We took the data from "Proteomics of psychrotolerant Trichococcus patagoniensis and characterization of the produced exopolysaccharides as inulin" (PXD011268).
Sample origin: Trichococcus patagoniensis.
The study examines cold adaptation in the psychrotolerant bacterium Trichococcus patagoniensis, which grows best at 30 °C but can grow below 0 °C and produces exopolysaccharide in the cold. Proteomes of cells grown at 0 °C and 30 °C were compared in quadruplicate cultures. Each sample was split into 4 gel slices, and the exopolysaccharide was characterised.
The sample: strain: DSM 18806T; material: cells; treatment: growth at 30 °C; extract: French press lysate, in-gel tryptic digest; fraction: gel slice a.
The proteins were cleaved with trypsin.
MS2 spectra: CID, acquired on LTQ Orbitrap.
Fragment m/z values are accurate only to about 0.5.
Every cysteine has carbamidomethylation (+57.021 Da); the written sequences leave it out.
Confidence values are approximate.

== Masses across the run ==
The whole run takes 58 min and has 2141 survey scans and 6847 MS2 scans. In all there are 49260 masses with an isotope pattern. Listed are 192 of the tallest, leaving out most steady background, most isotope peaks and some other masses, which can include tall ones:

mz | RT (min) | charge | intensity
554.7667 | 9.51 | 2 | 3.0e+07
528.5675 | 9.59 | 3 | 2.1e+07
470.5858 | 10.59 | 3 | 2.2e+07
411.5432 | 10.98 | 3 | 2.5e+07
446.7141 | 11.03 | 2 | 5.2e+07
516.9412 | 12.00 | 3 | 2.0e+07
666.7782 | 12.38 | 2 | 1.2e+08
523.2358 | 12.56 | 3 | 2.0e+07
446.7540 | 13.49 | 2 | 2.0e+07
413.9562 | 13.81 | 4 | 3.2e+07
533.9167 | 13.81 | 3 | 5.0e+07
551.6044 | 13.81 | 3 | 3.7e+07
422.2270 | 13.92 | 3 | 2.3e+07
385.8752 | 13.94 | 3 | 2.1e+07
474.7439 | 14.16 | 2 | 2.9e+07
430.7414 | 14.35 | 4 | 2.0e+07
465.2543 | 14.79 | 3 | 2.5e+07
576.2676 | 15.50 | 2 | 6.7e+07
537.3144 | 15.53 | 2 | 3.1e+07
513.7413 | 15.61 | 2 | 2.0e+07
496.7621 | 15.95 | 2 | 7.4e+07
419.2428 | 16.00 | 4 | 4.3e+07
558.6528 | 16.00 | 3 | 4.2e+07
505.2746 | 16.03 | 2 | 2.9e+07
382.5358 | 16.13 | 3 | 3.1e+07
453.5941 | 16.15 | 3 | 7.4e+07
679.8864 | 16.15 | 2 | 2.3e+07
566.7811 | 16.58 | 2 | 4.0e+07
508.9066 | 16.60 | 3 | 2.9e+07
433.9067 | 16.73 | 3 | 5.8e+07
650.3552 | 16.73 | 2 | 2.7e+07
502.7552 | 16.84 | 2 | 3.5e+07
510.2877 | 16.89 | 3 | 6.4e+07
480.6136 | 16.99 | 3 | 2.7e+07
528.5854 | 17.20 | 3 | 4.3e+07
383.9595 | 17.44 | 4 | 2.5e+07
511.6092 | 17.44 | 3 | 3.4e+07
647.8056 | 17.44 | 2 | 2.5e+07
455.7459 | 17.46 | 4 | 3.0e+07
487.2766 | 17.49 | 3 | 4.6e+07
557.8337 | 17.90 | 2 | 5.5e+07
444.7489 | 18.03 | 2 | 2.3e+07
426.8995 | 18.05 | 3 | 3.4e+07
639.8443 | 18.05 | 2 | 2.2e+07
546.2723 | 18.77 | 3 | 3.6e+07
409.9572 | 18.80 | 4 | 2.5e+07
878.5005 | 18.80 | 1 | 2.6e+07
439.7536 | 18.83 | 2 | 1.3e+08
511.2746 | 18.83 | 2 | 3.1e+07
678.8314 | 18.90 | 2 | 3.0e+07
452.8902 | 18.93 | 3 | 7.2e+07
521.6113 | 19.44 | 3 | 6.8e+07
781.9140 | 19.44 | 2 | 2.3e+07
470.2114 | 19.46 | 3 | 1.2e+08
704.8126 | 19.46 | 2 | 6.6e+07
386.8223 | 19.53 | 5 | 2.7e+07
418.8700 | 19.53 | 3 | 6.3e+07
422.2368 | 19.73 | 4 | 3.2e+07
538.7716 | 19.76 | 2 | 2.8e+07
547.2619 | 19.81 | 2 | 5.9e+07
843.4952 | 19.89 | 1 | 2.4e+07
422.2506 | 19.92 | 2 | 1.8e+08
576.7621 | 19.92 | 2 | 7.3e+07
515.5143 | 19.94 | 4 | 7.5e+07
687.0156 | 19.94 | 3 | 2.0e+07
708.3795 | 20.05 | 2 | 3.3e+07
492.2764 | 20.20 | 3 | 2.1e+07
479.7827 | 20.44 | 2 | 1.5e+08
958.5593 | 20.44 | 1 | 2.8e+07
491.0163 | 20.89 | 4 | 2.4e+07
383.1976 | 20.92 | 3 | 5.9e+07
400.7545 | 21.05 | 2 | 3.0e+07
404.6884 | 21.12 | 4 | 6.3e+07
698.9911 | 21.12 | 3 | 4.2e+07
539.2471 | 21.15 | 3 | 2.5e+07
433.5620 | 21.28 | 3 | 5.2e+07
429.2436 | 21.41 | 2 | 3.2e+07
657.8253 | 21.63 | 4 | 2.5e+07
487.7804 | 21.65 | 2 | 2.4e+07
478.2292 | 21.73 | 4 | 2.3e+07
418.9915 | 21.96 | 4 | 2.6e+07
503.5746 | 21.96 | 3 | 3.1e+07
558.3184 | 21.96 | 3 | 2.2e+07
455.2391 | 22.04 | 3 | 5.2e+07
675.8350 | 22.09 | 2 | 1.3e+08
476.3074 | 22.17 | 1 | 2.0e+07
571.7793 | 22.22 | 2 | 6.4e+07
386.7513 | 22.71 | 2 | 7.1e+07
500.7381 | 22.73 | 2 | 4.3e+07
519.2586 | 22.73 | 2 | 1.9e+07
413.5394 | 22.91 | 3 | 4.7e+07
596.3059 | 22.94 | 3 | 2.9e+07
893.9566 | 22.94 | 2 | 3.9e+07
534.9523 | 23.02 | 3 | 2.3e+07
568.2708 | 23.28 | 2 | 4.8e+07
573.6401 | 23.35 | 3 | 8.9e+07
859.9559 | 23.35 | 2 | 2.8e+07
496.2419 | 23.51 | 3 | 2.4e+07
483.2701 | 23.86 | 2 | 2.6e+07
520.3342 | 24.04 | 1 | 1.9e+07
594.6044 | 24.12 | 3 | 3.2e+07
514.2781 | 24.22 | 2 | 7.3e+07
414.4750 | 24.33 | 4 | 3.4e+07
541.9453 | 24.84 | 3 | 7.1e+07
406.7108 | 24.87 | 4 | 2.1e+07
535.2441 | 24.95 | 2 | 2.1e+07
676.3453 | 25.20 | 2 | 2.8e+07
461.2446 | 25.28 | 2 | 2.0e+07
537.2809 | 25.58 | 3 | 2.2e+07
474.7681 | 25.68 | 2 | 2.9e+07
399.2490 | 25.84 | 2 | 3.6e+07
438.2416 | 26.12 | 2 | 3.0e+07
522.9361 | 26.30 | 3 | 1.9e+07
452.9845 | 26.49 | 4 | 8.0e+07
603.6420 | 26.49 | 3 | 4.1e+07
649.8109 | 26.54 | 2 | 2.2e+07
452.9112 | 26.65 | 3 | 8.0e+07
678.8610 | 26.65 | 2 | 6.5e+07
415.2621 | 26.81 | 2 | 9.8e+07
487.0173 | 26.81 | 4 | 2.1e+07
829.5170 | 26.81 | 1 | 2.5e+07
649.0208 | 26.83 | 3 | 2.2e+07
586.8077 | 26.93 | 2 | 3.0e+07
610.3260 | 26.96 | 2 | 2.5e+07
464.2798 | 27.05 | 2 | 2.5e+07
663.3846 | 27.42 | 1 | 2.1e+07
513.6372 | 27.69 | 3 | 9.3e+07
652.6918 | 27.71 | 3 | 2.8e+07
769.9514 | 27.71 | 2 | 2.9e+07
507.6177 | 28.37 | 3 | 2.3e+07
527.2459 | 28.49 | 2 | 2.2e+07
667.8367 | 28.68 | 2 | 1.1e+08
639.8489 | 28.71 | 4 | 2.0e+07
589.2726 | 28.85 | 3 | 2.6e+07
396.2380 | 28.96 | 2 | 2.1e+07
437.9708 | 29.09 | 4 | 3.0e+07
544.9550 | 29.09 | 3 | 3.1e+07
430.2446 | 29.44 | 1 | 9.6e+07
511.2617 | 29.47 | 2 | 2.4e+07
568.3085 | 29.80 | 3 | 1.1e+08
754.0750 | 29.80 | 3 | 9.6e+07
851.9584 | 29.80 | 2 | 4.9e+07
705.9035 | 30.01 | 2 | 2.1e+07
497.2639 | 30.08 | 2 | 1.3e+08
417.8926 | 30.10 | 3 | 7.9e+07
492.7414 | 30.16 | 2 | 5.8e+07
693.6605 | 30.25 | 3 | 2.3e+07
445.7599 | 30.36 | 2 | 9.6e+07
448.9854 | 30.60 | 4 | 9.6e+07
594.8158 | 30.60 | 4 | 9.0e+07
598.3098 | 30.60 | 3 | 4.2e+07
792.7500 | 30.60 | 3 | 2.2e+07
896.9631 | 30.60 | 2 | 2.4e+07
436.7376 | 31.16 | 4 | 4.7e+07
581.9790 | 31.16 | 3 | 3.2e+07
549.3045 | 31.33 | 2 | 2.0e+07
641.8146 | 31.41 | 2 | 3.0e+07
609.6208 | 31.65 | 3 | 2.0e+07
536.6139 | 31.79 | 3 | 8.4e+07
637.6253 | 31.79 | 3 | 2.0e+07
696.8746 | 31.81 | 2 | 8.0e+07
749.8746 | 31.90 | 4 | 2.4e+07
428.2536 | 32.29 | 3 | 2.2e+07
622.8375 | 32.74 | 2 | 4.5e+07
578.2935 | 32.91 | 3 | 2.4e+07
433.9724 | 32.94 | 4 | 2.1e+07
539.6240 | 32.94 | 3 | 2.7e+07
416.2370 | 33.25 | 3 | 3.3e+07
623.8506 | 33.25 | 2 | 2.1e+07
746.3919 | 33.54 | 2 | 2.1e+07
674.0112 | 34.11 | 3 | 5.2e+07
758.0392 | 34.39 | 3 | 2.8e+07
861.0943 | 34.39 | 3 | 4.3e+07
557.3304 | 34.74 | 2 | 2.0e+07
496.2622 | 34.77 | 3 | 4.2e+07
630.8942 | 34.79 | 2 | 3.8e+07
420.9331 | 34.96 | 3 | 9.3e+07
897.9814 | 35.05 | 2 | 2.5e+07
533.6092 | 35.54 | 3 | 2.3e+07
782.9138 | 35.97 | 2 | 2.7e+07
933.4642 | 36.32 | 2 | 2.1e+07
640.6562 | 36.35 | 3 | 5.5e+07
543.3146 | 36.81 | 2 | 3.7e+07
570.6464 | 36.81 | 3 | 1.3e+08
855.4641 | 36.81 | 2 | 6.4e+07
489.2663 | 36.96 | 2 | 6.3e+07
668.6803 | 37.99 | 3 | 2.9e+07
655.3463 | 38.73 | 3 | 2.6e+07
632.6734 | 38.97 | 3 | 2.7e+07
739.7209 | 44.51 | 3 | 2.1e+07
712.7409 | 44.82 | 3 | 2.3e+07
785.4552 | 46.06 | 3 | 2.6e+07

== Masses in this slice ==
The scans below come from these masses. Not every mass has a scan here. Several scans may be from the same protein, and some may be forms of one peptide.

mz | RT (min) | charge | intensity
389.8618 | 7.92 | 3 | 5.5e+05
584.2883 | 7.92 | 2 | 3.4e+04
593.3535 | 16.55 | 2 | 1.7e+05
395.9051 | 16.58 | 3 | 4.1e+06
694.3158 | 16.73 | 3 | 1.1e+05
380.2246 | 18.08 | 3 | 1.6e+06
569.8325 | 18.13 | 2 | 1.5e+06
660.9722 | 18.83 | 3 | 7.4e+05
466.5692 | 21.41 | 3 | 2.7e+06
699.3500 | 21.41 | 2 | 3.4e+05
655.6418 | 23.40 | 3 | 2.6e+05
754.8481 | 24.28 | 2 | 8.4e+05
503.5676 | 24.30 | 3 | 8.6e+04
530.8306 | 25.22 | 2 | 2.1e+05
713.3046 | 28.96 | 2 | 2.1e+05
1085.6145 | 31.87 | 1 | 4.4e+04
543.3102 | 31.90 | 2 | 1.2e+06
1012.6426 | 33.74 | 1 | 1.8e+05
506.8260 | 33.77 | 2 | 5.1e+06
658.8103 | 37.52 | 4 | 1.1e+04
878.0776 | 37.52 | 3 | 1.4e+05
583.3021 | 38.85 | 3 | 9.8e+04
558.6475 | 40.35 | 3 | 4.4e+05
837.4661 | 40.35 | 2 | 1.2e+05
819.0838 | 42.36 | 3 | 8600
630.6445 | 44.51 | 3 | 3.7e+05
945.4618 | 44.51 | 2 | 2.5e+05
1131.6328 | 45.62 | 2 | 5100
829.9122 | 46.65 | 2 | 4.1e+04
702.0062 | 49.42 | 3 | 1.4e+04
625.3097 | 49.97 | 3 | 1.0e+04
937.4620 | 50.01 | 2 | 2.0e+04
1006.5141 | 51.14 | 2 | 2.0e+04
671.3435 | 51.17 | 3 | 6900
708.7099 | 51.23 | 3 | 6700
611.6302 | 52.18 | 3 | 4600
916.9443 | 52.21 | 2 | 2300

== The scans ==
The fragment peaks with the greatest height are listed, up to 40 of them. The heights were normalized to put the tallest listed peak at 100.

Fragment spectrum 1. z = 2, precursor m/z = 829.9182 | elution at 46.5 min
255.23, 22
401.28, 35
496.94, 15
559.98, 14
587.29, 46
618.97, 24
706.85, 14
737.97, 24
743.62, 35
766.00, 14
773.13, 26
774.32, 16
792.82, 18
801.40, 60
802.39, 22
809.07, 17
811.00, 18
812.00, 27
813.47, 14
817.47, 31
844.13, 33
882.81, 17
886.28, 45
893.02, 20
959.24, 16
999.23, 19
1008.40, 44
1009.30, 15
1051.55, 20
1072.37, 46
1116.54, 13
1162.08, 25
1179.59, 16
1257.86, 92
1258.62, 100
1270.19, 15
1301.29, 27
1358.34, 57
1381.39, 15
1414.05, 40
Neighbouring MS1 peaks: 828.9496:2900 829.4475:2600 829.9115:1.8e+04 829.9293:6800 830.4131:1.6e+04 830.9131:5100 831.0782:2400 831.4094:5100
Top hit: DGQPVYLADLWPER
Confidence in the match: 99%
Source protein: Aconitate hydratase (C8U37_101223, A0A2T5IRD3)
Annotation: 1258.62 b11 | 1358.34 y11 | 1072.37 b10 | 587.29 y4 | 886.28 y7 | 743.62 y12++ | 401.28 y3 | 844.13 b8 | 773.13 b7 | 999.23 y8 | 774.32 b7 isotope | 959.24 b9 | 496.94 b5

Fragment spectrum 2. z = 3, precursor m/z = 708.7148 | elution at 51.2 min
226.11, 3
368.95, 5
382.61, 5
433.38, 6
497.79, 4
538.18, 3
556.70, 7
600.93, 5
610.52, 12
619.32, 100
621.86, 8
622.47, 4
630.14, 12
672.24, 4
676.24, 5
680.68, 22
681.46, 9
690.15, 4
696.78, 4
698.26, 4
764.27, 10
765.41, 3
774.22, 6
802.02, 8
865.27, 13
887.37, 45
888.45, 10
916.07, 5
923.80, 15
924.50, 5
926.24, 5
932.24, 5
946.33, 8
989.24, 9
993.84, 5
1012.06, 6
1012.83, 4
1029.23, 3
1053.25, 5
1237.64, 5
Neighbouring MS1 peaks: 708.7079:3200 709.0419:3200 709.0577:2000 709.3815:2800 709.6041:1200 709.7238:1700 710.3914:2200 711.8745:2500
Top hit: KGLQFEALPQFTPELFMK
Confidence in the match: 90%
Source protein: Peptide chain release factor 3 (prfC, A0A2T5IQZ9)
Annotation: 619.32 y10++ | 887.37 b8 | 680.68 b12++ | 923.80 b16++ | 865.27 y7 | 610.52 y10-H2O++ or y10-NH3++ | 630.14 b11++ | 888.45 b8 isotope | 764.27 y6 | 989.24 b17++ or y17-H2O++ | 556.70 b10++ | 433.38 y7++ | 774.22 b7 | 1237.64 y10 | 382.61 y6++ | 538.18 y4 | 765.41 y6 isotope

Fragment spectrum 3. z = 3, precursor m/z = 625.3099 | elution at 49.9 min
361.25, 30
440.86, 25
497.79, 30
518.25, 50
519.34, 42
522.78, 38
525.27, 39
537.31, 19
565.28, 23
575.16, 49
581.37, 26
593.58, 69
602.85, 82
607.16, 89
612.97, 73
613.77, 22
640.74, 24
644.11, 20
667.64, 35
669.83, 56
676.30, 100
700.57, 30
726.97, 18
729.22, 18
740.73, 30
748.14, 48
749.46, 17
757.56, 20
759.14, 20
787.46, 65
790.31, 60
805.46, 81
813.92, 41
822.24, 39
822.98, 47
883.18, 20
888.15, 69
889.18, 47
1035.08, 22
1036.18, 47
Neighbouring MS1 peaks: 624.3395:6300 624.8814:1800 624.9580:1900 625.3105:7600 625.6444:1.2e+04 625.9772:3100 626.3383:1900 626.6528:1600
Top hit: FVEFFGPGLSSMTLADR
Confidence in the match: 99%
Source protein: Aconitate hydratase (C8U37_101223, A0A2T5IRD3)
Annotation: 676.30 y13++ | 602.85 y12++ | 669.83 b5 | 575.16 y5 | 748.14 b14-H2O++ | 813.92 y15++ | 525.27 y10++ | 522.78 b4 | 700.57 b13++ | 497.79 b9++ | 440.86 b8++ or y8++ | 565.28 y11-H2O++ or y11-NH3++ | 757.56 b14++ | 726.97 b6 | 749.46 y14++

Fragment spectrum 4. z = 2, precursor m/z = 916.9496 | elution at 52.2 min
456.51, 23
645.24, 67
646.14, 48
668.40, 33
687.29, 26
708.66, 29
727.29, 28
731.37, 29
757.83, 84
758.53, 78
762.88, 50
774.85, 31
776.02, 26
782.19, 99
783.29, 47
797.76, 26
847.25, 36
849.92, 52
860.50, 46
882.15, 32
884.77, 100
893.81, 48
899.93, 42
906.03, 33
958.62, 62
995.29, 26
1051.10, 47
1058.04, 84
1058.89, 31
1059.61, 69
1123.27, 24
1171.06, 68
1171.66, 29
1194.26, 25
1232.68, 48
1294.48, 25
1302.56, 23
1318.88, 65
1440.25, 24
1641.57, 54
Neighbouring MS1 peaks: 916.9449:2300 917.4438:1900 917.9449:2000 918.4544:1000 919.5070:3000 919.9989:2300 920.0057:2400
Top hit: FGNPVFLFENQFAM[Oxidation]R
Confidence in the match: 99%
Source protein: Peptide chain release factor 3 (prfC, A0A2T5IQZ9)
Annotation: 782.19 y6 | 757.83 y12++ | 645.24 b6-NH3 | 1318.88 y10 | 783.29 y6 isotope | 668.40 y5 | 1171.66 y9 | 456.51 y7++

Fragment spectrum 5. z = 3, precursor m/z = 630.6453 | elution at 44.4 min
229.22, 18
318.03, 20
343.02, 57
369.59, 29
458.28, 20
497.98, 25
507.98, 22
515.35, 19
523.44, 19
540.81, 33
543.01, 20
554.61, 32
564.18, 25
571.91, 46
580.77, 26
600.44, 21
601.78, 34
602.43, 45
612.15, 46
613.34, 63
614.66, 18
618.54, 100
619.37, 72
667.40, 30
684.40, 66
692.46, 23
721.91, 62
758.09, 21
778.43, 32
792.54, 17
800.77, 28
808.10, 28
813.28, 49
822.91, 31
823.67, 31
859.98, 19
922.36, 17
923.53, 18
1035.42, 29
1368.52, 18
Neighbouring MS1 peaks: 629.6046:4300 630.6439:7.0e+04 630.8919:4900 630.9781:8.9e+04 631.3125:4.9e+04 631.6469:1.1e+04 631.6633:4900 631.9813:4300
Top hit: FVEFFGPGLSSM[Oxidation]TLADR
Confidence in the match: 60%
Source protein: Aconitate hydratase (C8U37_101223, A0A2T5IRD3), if the peptide is right
Annotation: 684.40 y13++ | 800.77 b15++ | 497.98 b9++ | 758.09 y14++ | 523.44 b4 | 229.22 b2-H2O

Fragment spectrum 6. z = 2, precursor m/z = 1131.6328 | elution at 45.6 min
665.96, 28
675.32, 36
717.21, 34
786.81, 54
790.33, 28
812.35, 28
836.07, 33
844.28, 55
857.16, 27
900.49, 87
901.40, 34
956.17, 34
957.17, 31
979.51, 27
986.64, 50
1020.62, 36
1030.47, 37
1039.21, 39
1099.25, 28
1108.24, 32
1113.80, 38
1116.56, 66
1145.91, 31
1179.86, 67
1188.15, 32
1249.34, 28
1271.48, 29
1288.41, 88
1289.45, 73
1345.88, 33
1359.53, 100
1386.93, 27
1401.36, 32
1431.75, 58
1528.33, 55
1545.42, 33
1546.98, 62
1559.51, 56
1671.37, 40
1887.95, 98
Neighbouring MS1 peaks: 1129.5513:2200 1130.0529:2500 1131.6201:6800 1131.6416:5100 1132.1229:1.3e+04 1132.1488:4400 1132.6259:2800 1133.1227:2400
Top hit: FINSLQEAATATDLALKVTQK
Confidence in the match: 99%
Source protein: Aconitate hydratase (C8U37_101223, A0A2T5IRD3)
Annotation: 1359.53 y13 | 1887.95 y18 | 1288.41 y12 | 900.49 y8 | 1289.45 y12 isotope | 1116.56 y10 | 1559.51 y15 | 844.28 y16++ | 901.40 y8 isotope | 1271.48 y12-NH3

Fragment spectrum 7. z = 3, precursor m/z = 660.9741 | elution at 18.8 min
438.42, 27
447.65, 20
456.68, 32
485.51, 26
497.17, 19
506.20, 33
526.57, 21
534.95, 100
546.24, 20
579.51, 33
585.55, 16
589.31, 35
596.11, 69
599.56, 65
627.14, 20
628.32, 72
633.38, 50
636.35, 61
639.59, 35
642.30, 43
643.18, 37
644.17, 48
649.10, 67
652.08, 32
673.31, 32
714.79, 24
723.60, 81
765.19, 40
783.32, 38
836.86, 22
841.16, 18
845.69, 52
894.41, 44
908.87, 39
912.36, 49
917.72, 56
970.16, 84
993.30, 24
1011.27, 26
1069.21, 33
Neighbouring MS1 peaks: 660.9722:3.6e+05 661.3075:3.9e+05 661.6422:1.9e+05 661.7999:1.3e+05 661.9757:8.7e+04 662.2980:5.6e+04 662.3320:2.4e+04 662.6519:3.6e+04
Top hit: LLHEYNAEVEM[Oxidation]TPM[Oxidation]GSK
Confidence in the match: 99%
Source protein: Peptide chain release factor 3 (prfC, A0A2T5IQZ9)
Annotation: 534.95 y5 or b9++ | 723.60 b12++ | 599.56 b10++ | 636.35 y6 | 917.72 b16++ | 845.69 b14++ | 912.36 y8 | 783.32 y7 | 506.20 y9++ | 673.31 b11++ | 456.68 y8++ | 485.51 b8++ | 1011.27 y9 | 714.79 b12-H2O++ | 993.30 y9-H2O | 836.86 b14-H2O++ | 526.57 b9-NH3++ or b9-H2O++ | 447.65 y8-H2O++ | 497.17 y9-H2O++ | 841.16 b7 | 585.55 y15+++

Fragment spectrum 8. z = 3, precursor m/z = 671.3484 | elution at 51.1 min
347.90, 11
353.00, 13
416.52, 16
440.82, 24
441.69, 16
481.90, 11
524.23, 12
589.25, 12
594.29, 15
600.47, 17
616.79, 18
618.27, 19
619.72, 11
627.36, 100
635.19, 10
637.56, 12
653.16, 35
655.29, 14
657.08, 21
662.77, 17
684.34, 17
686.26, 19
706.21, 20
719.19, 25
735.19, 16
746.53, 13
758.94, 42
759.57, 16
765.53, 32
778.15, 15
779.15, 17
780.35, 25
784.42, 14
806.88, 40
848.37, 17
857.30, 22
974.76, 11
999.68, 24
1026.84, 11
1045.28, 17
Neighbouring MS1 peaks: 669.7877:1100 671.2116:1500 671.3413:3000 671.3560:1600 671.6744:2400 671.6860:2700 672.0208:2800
Top hit: GLQFEALPQFTPELFM[Oxidation]K
Confidence in the match: 90%
Source protein: Peptide chain release factor 3 (prfC, A0A2T5IQZ9)
Annotation: 627.36 y10++ | 780.35 y6 | 857.30 y14++ | 618.27 a6 or y10-H2O++ | 616.79 b11++ | 684.34 y11++ | 759.57 b7

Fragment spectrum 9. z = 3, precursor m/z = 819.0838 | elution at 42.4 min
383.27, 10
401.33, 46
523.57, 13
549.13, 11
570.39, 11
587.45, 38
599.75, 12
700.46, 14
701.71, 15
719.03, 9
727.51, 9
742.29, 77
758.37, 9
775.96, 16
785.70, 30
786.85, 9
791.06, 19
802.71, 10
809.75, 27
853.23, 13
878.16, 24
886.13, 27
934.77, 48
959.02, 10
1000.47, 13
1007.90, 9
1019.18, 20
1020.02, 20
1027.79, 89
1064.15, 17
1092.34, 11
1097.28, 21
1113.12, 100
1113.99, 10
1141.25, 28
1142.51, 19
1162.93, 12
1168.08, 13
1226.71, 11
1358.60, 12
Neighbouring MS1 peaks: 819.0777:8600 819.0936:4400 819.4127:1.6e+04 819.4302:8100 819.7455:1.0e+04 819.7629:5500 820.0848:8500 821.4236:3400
Compared with scan 1, the neutral mass is about 796.41 Da heavier. Recurring here: scan 1's y3, y4 and y11.
Top hit: TEPIGNGKDGQPVYLADLWPER
Confidence in the match: 90%
Source protein: Aconitate hydratase (C8U37_101223, A0A2T5IRD3)
Annotation: 1113.12 y20++ | 1027.79 b19++ | 934.77 b18++ | 401.33 y3 | 587.45 y4 | 785.70 b15++ or y21+++ | 1141.25 b21++ | 1019.18 b19-H2O++ | 700.46 y5 | 1358.60 y11 | 570.39 y4-NH3 | 383.27 y3-H2O | 1007.90 y18++

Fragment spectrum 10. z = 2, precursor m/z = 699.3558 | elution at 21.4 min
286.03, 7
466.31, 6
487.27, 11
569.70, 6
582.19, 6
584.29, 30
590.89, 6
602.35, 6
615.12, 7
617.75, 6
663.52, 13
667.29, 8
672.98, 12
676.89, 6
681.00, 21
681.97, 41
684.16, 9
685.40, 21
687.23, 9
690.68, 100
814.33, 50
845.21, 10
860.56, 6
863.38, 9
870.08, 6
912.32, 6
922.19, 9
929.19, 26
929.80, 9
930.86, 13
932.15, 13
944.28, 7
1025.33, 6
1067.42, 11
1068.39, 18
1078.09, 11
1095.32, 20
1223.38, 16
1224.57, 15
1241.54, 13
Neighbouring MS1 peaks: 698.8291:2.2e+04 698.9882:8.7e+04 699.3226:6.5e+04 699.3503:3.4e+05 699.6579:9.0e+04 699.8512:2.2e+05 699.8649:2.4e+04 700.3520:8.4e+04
Top hit: GVGVRDFNSYGAR
Confidence in the match: 99%
Source protein: Aconitate hydratase (C8U37_101223, A0A2T5IRD3)
Annotation: 814.33 y7 | 584.29 b6 | 929.19 y8 | 1095.32 b10 | 1068.39 y9-NH3 | 1223.38 b12 | 1224.57 b12 isotope | 1241.54 y11 | 932.15 b9 | 1067.42 a10 or y9-H2O | 845.21 b8 | 667.29 y6 | 286.03 y3-NH3 | 912.32 y8-NH3 | 466.31 y4

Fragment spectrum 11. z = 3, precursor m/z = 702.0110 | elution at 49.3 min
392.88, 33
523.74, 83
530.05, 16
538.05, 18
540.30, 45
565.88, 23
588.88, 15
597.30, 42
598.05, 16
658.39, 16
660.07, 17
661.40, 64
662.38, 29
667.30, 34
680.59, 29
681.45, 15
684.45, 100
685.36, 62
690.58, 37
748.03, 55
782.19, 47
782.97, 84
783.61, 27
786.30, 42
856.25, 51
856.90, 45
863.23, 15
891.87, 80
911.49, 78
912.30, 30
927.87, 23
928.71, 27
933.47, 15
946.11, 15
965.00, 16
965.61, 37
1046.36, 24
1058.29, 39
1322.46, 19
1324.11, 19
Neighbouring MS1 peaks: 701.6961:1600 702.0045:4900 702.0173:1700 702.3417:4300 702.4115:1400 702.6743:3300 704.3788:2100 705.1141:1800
Top hit: DRFGNPVFLFENQFAM[Oxidation]R
Confidence in the match: 99%
Source protein: Peptide chain release factor 3 (prfC, A0A2T5IQZ9)
Annotation: 782.97 b13++ | 523.74 b9++ | 891.87 b15++ | 911.49 y7 | 856.25 b14++ | 782.19 y6 | 540.30 y4 | 597.30 b10++ | 786.30 b7 | 1058.29 y8 | 965.61 b16++ | 392.88 y3 | 912.30 y7 isotope | 1046.36 b9 | 1322.46 b11 | 660.07 y10++ | 530.05 y8++ | 933.47 b8

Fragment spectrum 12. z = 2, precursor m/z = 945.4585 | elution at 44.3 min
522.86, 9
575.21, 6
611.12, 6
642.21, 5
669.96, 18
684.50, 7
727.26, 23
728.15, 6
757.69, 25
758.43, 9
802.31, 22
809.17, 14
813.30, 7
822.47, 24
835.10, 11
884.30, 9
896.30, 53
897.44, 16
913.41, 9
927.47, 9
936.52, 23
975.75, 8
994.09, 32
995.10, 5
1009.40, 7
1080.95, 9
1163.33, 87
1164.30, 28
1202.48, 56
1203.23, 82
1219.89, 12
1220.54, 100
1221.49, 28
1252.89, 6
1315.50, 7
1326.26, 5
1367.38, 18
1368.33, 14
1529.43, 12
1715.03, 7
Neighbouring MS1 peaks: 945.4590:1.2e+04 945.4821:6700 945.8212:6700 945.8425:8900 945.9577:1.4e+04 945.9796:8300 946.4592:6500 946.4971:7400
Compared with scan 3, the neutral mass is about 15.99 Da heavier. The peaks in common include that scan's b4, b5, b6 and y5. Moved by the same mass, divided by the ion's charge: scan 3's y12++ to 611.12, y13++ to 684.50, y14++ to 757.69.
Top hit: FVEFFGPGLSSM[Oxidation]TLADR
Confidence in the match: 99%
Source protein: Aconitate hydratase (C8U37_101223, A0A2T5IRD3)
Annotation: 1220.54 y12 | 1163.33 y11 | 1203.23 y12-NH3 | 896.30 y8 | 994.09 b9 | 1221.49 y12 isotope | 1164.30 y11 isotope | 757.69 y14++ | 822.47 y15++ | 727.26 b6 | 936.52 precursor-H2O++ | 1367.38 y13 | 669.96 b5 | 897.44 y8 isotope | 809.17 y7 | 1368.33 y13 isotope | 1529.43 b14 | 522.86 b4 | 1315.50 b12 | 684.50 y13++ | 1009.40 y9 | 813.30 y15-H2O++ | 728.15 b6 isotope | 575.21 y5 | 611.12 y12++ | 995.10 b9 isotope | 642.21 a5

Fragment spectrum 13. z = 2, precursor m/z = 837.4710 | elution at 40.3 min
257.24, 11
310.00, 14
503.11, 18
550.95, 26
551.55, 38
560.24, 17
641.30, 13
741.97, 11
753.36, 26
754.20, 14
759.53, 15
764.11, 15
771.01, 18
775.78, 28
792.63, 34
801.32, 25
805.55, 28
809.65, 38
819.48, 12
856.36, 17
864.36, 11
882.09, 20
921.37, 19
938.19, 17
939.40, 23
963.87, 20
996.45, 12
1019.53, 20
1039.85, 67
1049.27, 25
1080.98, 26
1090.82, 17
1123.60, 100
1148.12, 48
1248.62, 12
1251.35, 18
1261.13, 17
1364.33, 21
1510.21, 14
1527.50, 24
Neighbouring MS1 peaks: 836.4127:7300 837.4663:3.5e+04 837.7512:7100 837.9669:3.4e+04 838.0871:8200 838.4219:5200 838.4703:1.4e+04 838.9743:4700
Top hit: GVQQLVQEGAIQLYK
Confidence in the match: 99%
Source protein: Peptide chain release factor 3 (prfC, A0A2T5IQZ9)
Annotation: 1123.60 b11 | 792.63 y7 | 550.95 y4 | 753.36 b7 | 1049.27 y9 | 1527.50 b14 | 939.40 b9 | 1364.33 b13 | 882.09 b8 | 921.37 y8 | 1251.35 b12 | 759.53 y13++ | 310.00 y2 | 754.20 b7 isotope | 864.36 b8-H2O

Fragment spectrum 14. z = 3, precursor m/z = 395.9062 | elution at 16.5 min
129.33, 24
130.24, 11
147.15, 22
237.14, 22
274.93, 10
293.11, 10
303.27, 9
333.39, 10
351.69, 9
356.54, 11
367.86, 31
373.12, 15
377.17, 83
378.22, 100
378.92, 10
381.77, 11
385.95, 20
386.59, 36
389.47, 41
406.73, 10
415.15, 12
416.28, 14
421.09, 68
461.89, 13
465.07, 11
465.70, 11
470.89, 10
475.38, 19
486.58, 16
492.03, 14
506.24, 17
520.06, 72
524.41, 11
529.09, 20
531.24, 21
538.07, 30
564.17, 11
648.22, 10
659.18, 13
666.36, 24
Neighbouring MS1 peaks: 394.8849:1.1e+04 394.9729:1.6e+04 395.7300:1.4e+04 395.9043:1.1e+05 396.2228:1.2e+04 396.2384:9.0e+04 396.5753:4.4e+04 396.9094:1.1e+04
Top hit: HVAIVKEYVK
Confidence in the match: 99%
Source protein: Aconitate hydratase (C8U37_101223, A0A2T5IRD3)
Annotation: 520.06 b9++ or b5 | 421.09 b4 | 389.47 b7++ | 538.07 y4 | 666.36 y5 | 147.15 y1 | 237.14 b2 | 475.38 y8++ | 470.89 b8++

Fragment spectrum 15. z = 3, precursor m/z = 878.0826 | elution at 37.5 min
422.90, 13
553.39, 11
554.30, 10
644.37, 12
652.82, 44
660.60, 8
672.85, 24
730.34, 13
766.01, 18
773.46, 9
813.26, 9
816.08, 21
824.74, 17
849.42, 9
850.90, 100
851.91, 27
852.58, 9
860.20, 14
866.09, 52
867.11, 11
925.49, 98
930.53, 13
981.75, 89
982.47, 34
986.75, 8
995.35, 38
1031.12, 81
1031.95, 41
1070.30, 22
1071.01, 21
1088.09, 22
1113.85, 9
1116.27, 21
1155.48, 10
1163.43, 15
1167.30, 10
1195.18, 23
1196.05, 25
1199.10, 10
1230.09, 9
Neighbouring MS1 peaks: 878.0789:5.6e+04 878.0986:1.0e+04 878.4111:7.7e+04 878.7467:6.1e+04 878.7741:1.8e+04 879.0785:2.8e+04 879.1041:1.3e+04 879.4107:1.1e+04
Top hit: QNGTGLVIFAGDDYGM[Oxidation]GSSRDWAAK
Confidence in the match: 90%
Source protein: Aconitate hydratase (C8U37_101223, A0A2T5IRD3)
Annotation: 925.49 y17++ | 981.75 y18++ | 1031.12 y19++ | 1196.05 y23++ | 672.85 y12++ | 1088.09 y20++ | 1163.43 y11-H2O or b22-H2O++ | 730.34 y13++ | 930.53 b9 | 1167.30 y22++ | 1199.10 b23-H2O++

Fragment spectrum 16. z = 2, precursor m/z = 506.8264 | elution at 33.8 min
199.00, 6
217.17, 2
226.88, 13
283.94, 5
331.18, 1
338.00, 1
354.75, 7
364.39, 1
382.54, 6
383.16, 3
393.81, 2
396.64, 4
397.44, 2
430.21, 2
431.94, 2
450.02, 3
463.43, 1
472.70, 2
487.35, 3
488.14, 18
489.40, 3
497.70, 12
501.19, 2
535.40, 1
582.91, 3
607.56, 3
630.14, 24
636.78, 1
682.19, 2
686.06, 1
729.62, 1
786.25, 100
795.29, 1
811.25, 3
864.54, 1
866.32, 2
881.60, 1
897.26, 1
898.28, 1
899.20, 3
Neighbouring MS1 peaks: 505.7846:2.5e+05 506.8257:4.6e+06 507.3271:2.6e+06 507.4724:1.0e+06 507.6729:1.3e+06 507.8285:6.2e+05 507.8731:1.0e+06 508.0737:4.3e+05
Top hit: LLGVEAVIAK
Confidence in the match: 99%
Source protein: Aconitate hydratase (C8U37_101223, A0A2T5IRD3)
Annotation: 786.25 y8 | 630.14 y6 | 226.88 b2 | 497.70 precursor-H2O++ | 199.00 a2 | 283.94 b3 | 899.20 y9 | 450.02 y9++ | 383.16 b4 | 866.32 b9

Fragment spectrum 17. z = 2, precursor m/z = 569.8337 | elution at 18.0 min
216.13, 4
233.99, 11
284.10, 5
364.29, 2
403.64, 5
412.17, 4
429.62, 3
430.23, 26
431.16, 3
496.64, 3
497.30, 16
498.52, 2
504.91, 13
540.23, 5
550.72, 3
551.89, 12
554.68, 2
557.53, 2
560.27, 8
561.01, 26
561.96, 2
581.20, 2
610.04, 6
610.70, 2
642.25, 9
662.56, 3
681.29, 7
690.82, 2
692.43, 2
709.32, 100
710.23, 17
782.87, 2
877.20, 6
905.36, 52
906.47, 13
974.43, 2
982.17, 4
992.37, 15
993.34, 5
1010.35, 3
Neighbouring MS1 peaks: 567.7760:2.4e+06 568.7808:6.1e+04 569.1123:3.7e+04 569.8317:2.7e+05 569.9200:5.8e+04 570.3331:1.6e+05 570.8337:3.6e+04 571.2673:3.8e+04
Top hit: RPQDLVPVSK
Confidence in the match: 99%
Source protein: Aconitate hydratase (C8U37_101223, A0A2T5IRD3)
Annotation: 709.32 b6 | 905.36 b8 | 430.23 y4 | 561.01 precursor-H2O++ | 710.23 b6 isotope | 497.30 b4 | 992.37 b9 | 906.47 b8 isotope | 233.99 y2 | 642.25 y6 | 681.29 a6 | 610.04 b5 | 993.34 b9 isotope | 412.17 y4-H2O | 216.13 y2-H2O | 431.16 y4 isotope | 974.43 b9-H2O

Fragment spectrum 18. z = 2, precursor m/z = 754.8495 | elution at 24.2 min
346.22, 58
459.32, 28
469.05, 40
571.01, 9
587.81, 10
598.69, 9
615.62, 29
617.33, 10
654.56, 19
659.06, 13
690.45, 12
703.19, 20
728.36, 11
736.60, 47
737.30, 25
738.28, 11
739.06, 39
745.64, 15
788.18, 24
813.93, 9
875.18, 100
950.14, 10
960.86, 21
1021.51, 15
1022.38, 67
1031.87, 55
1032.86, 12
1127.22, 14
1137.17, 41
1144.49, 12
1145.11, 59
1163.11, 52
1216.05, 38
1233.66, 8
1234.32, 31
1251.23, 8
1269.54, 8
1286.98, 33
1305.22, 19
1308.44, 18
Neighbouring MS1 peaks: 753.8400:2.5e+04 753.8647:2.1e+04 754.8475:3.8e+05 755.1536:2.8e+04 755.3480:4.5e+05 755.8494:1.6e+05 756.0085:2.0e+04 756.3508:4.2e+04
Top hit: EAGNDFSEEAIAAGK
Confidence in the match: 99%
Source protein: Peptide chain release factor 3 (prfC, A0A2T5IQZ9)
Annotation: 875.18 y9 | 1022.38 y10 | 346.22 y4 | 1163.11 b11 | 1137.17 y11 | 469.05 b5-H2O | 1234.32 b12 | 459.32 y5 | 788.18 y8 | 703.19 b7-H2O | 1305.22 b13 | 654.56 y13++ | 1308.44 y13 | 745.64 precursor-H2O++ | 659.06 y7 | 690.45 y14++ | 1251.23 y12

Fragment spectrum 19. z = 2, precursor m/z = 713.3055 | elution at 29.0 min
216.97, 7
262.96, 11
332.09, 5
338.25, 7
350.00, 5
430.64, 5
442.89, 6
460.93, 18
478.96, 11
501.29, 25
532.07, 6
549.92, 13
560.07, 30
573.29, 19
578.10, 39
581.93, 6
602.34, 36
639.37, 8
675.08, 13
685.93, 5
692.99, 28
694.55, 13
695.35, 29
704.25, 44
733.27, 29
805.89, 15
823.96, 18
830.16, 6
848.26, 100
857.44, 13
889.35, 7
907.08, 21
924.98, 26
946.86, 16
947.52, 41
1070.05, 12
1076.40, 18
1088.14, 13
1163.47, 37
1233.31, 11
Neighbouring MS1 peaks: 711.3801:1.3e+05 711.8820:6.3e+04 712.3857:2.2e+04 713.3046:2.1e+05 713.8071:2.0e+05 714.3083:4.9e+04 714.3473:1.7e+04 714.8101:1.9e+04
Top hit: FDSEVDMTYYR
Confidence in the match: 99%
Source protein: Aconitate hydratase (C8U37_101223, A0A2T5IRD3)
Annotation: 848.26 y6 | 704.25 precursor-H2O++ | 947.52 y7 | 578.10 b5 | 1163.47 y9 | 602.34 y4 | 560.07 b5-H2O | 733.27 y5 | 692.99 b6 | 501.29 y3 | 907.08 b8-H2O | 573.29 y9-H2O++ | 460.93 b4-H2O | 1076.40 y8 | 675.08 b6-H2O | 1088.14 b9 | 1233.31 b10-H2O | 262.96 b2 | 478.96 b4 | 338.25 y2 | 830.16 y6-H2O | 332.09 b3-H2O | 350.00 b3

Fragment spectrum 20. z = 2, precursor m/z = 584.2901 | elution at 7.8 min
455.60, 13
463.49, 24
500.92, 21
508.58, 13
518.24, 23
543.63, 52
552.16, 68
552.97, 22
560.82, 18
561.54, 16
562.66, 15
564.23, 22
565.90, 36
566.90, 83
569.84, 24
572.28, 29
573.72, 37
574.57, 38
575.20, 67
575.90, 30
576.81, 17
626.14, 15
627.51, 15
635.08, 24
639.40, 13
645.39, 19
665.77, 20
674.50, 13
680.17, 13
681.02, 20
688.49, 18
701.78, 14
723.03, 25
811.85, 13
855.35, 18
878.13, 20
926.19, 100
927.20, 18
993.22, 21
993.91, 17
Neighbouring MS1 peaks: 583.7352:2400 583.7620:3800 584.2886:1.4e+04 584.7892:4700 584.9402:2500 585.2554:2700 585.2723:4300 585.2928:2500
Top hit: IQANM[Oxidation]NPAHR
Confidence in the match: 95%
Source protein: Peptide chain release factor 3 (prfC, A0A2T5IQZ9)
Annotation: 926.19 y8 | 575.20 precursor-H2O++ | 855.35 y7 | 927.20 y8 isotope

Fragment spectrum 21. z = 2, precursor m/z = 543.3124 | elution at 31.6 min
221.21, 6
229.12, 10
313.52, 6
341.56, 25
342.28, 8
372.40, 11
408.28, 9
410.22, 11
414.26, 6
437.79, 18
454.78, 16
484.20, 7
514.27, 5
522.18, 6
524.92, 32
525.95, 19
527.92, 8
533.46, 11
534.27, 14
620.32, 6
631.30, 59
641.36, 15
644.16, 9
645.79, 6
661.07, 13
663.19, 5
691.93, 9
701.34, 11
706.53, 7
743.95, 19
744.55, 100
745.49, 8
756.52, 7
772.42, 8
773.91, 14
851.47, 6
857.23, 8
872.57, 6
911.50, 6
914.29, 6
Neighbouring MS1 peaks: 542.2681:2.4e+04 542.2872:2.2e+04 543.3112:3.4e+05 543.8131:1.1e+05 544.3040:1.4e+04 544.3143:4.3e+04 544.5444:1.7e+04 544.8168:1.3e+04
Top hit: NGGILPM[Oxidation]VIR
Confidence in the match: 99%
Source protein: Aconitate hydratase (C8U37_101223, A0A2T5IRD3)
Annotation: 744.55 y6 | 631.30 y5 | 229.12 b3 | 745.49 y6 isotope | 342.28 b4 | 911.50 b9

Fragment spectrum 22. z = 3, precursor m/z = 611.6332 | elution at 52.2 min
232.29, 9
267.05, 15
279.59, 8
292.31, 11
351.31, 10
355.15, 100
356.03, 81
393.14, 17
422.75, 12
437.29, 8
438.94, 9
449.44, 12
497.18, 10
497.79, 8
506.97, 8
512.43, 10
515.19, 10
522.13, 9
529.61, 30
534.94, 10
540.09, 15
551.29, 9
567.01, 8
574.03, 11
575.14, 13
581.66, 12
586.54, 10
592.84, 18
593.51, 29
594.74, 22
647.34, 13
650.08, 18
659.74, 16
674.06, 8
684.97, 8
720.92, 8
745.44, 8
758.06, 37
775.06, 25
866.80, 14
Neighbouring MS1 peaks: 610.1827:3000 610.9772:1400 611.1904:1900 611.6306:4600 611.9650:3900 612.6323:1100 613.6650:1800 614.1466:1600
Compared with scan 11, the neutral mass is about 271.13 Da lighter. The peaks in common include that scan's y3, y4, y8++ and y10++. Shifted by that mass, divided by the ion's charge: scan 11's b7 to 515.19 (b5 here), b13++ to 647.34 (b11++ here), b14++ to 720.92 (b12++ here).
Top hit: FGNPVFLFENQFAM[Oxidation]R
Confidence in the match: 90%
Source protein: Peptide chain release factor 3 (prfC, A0A2T5IQZ9)
Annotation: 758.06 y12++ | 529.61 y8++ | 393.14 y3 | 659.74 y10++ | 540.09 y4 | 647.34 b11++ | 586.54 y9++ | 497.18 b5-H2O | 515.19 b5 | 522.13 y4-H2O | 720.92 b12++

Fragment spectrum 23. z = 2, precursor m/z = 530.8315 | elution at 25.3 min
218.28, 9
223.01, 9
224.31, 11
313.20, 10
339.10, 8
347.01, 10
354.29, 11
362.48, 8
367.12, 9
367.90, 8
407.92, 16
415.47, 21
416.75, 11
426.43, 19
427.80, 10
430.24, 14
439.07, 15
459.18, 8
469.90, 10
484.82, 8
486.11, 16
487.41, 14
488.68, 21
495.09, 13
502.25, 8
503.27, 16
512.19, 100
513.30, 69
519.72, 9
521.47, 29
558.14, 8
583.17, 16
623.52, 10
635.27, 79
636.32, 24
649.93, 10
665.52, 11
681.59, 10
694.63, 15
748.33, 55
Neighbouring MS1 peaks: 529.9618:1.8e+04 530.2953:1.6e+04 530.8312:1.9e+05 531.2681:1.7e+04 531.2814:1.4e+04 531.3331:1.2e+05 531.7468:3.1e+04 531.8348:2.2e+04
Top hit: IAKLPYSIR
Confidence in the match: 90%
Source protein: Aconitate hydratase (C8U37_101223, A0A2T5IRD3)
Annotation: 635.27 y5 | 748.33 y6 | 636.32 y5 isotope | 426.43 b4 | 313.20 b3

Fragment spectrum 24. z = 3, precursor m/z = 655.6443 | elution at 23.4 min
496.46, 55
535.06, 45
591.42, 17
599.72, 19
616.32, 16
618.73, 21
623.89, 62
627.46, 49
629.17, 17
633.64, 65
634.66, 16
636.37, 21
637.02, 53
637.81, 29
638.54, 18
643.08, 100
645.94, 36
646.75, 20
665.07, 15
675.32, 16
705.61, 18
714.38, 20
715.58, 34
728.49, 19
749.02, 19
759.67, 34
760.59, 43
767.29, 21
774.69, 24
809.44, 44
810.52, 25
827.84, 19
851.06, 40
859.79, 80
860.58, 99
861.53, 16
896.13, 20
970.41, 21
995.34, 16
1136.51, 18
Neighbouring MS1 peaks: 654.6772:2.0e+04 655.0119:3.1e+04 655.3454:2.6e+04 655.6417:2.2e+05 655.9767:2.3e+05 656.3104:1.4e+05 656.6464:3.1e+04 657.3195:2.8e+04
Against scan 7, the neutral mass is about 15.99 Da lighter. The peaks in common include scan 7's b10++ and y6. Shifted by that mass, divided by the ion's charge: scan 7's b12++ to 715.58, y7 to 767.29, y9 to 995.34.
Top hit: LLHEYNAEVEMTPM[Oxidation]GSK
Confidence in the match: 90%
Source protein: Peptide chain release factor 3 (prfC, A0A2T5IQZ9)
Annotation: 535.06 y5 or b9++ | 715.58 b12++ | 636.37 y6 | 767.29 y7 | 970.41 b8 | 599.72 b10++ | 995.34 y9

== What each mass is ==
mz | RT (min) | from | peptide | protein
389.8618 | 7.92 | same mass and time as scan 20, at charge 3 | IQANM[Oxidation]NPAHR | prfC
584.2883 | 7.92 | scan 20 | IQANM[Oxidation]NPAHR | prfC
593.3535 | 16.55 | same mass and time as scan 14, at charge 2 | HVAIVKEYVK | Aconitate hydratase (A0A2T5IRD3)
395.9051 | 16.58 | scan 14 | HVAIVKEYVK | Aconitate hydratase (A0A2T5IRD3)
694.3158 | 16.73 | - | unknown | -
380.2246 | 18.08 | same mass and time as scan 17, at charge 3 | RPQDLVPVSK | Aconitate hydratase (A0A2T5IRD3)
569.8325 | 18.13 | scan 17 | RPQDLVPVSK | Aconitate hydratase (A0A2T5IRD3)
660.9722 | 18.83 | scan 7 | LLHEYNAEVEM[Oxidation]TPM[Oxidation]GSK | prfC
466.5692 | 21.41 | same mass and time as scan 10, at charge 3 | GVGVRDFNSYGAR | Aconitate hydratase (A0A2T5IRD3)
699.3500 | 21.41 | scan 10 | GVGVRDFNSYGAR | Aconitate hydratase (A0A2T5IRD3)
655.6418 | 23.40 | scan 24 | LLHEYNAEVEMTPM[Oxidation]GSK | prfC
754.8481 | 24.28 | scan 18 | EAGNDFSEEAIAAGK | prfC
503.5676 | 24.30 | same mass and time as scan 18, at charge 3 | EAGNDFSEEAIAAGK | prfC
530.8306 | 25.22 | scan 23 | IAKLPYSIR | Aconitate hydratase (A0A2T5IRD3)
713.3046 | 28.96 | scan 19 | FDSEVDMTYYR | Aconitate hydratase (A0A2T5IRD3)
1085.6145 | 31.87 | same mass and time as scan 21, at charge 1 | NGGILPM[Oxidation]VIR | Aconitate hydratase (A0A2T5IRD3)
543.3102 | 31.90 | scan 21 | NGGILPM[Oxidation]VIR | Aconitate hydratase (A0A2T5IRD3)
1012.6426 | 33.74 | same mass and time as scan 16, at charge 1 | LLGVEAVIAK | Aconitate hydratase (A0A2T5IRD3)
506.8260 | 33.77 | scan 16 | LLGVEAVIAK | Aconitate hydratase (A0A2T5IRD3)
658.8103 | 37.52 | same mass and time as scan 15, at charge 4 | QNGTGLVIFAGDDYGM[Oxidation]GSSRDWAAK | Aconitate hydratase (A0A2T5IRD3)
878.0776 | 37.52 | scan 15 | QNGTGLVIFAGDDYGM[Oxidation]GSSRDWAAK | Aconitate hydratase (A0A2T5IRD3)
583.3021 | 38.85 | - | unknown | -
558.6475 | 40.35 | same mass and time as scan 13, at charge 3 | GVQQLVQEGAIQLYK | prfC
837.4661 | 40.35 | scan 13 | GVQQLVQEGAIQLYK | prfC
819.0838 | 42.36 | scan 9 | TEPIGNGKDGQPVYLADLWPER | Aconitate hydratase (A0A2T5IRD3)
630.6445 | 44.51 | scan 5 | FVEFFGPGLSSM[Oxidation]TLADR (uncertain) | Aconitate hydratase (A0A2T5IRD3), if the peptide is right
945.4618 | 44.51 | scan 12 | FVEFFGPGLSSM[Oxidation]TLADR | Aconitate hydratase (A0A2T5IRD3)
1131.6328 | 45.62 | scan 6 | FINSLQEAATATDLALKVTQK | Aconitate hydratase (A0A2T5IRD3)
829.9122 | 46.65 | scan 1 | DGQPVYLADLWPER | Aconitate hydratase (A0A2T5IRD3)
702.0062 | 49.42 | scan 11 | DRFGNPVFLFENQFAM[Oxidation]R | prfC
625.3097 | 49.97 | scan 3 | FVEFFGPGLSSMTLADR | Aconitate hydratase (A0A2T5IRD3)
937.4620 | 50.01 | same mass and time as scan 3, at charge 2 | FVEFFGPGLSSMTLADR | Aconitate hydratase (A0A2T5IRD3)
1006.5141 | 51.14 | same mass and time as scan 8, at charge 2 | GLQFEALPQFTPELFM[Oxidation]K | prfC
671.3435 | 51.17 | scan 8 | GLQFEALPQFTPELFM[Oxidation]K | prfC
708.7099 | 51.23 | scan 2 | KGLQFEALPQFTPELFMK | prfC
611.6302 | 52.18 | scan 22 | FGNPVFLFENQFAM[Oxidation]R | prfC
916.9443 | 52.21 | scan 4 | FGNPVFLFENQFAM[Oxidation]R | prfC

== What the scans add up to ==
- Scans 1, 3, 6, 9, 10, 12, 14, 15, 16, 17, 19, 21 and 23: 12 peptides of Aconitate hydratase (C8U37_101223, A0A2T5IRD3). These scans cover residues 35-43, 255-275, 285-301, 337-346, 381-390, 578-599, 706-718, 768-792, 796-805 and 876-896 of its 903 residues. Scan 5 may belong here too.
- Scans 2, 4, 7, 8, 11, 13, 18, 20, 22 and 24: 8 peptides of Peptide chain release factor 3 (prfC, A0A2T5IQZ9). These scans cover residues 235-249, 303-312, 384-401, 416-430, 454-470 and 494-510 of its 525 residues.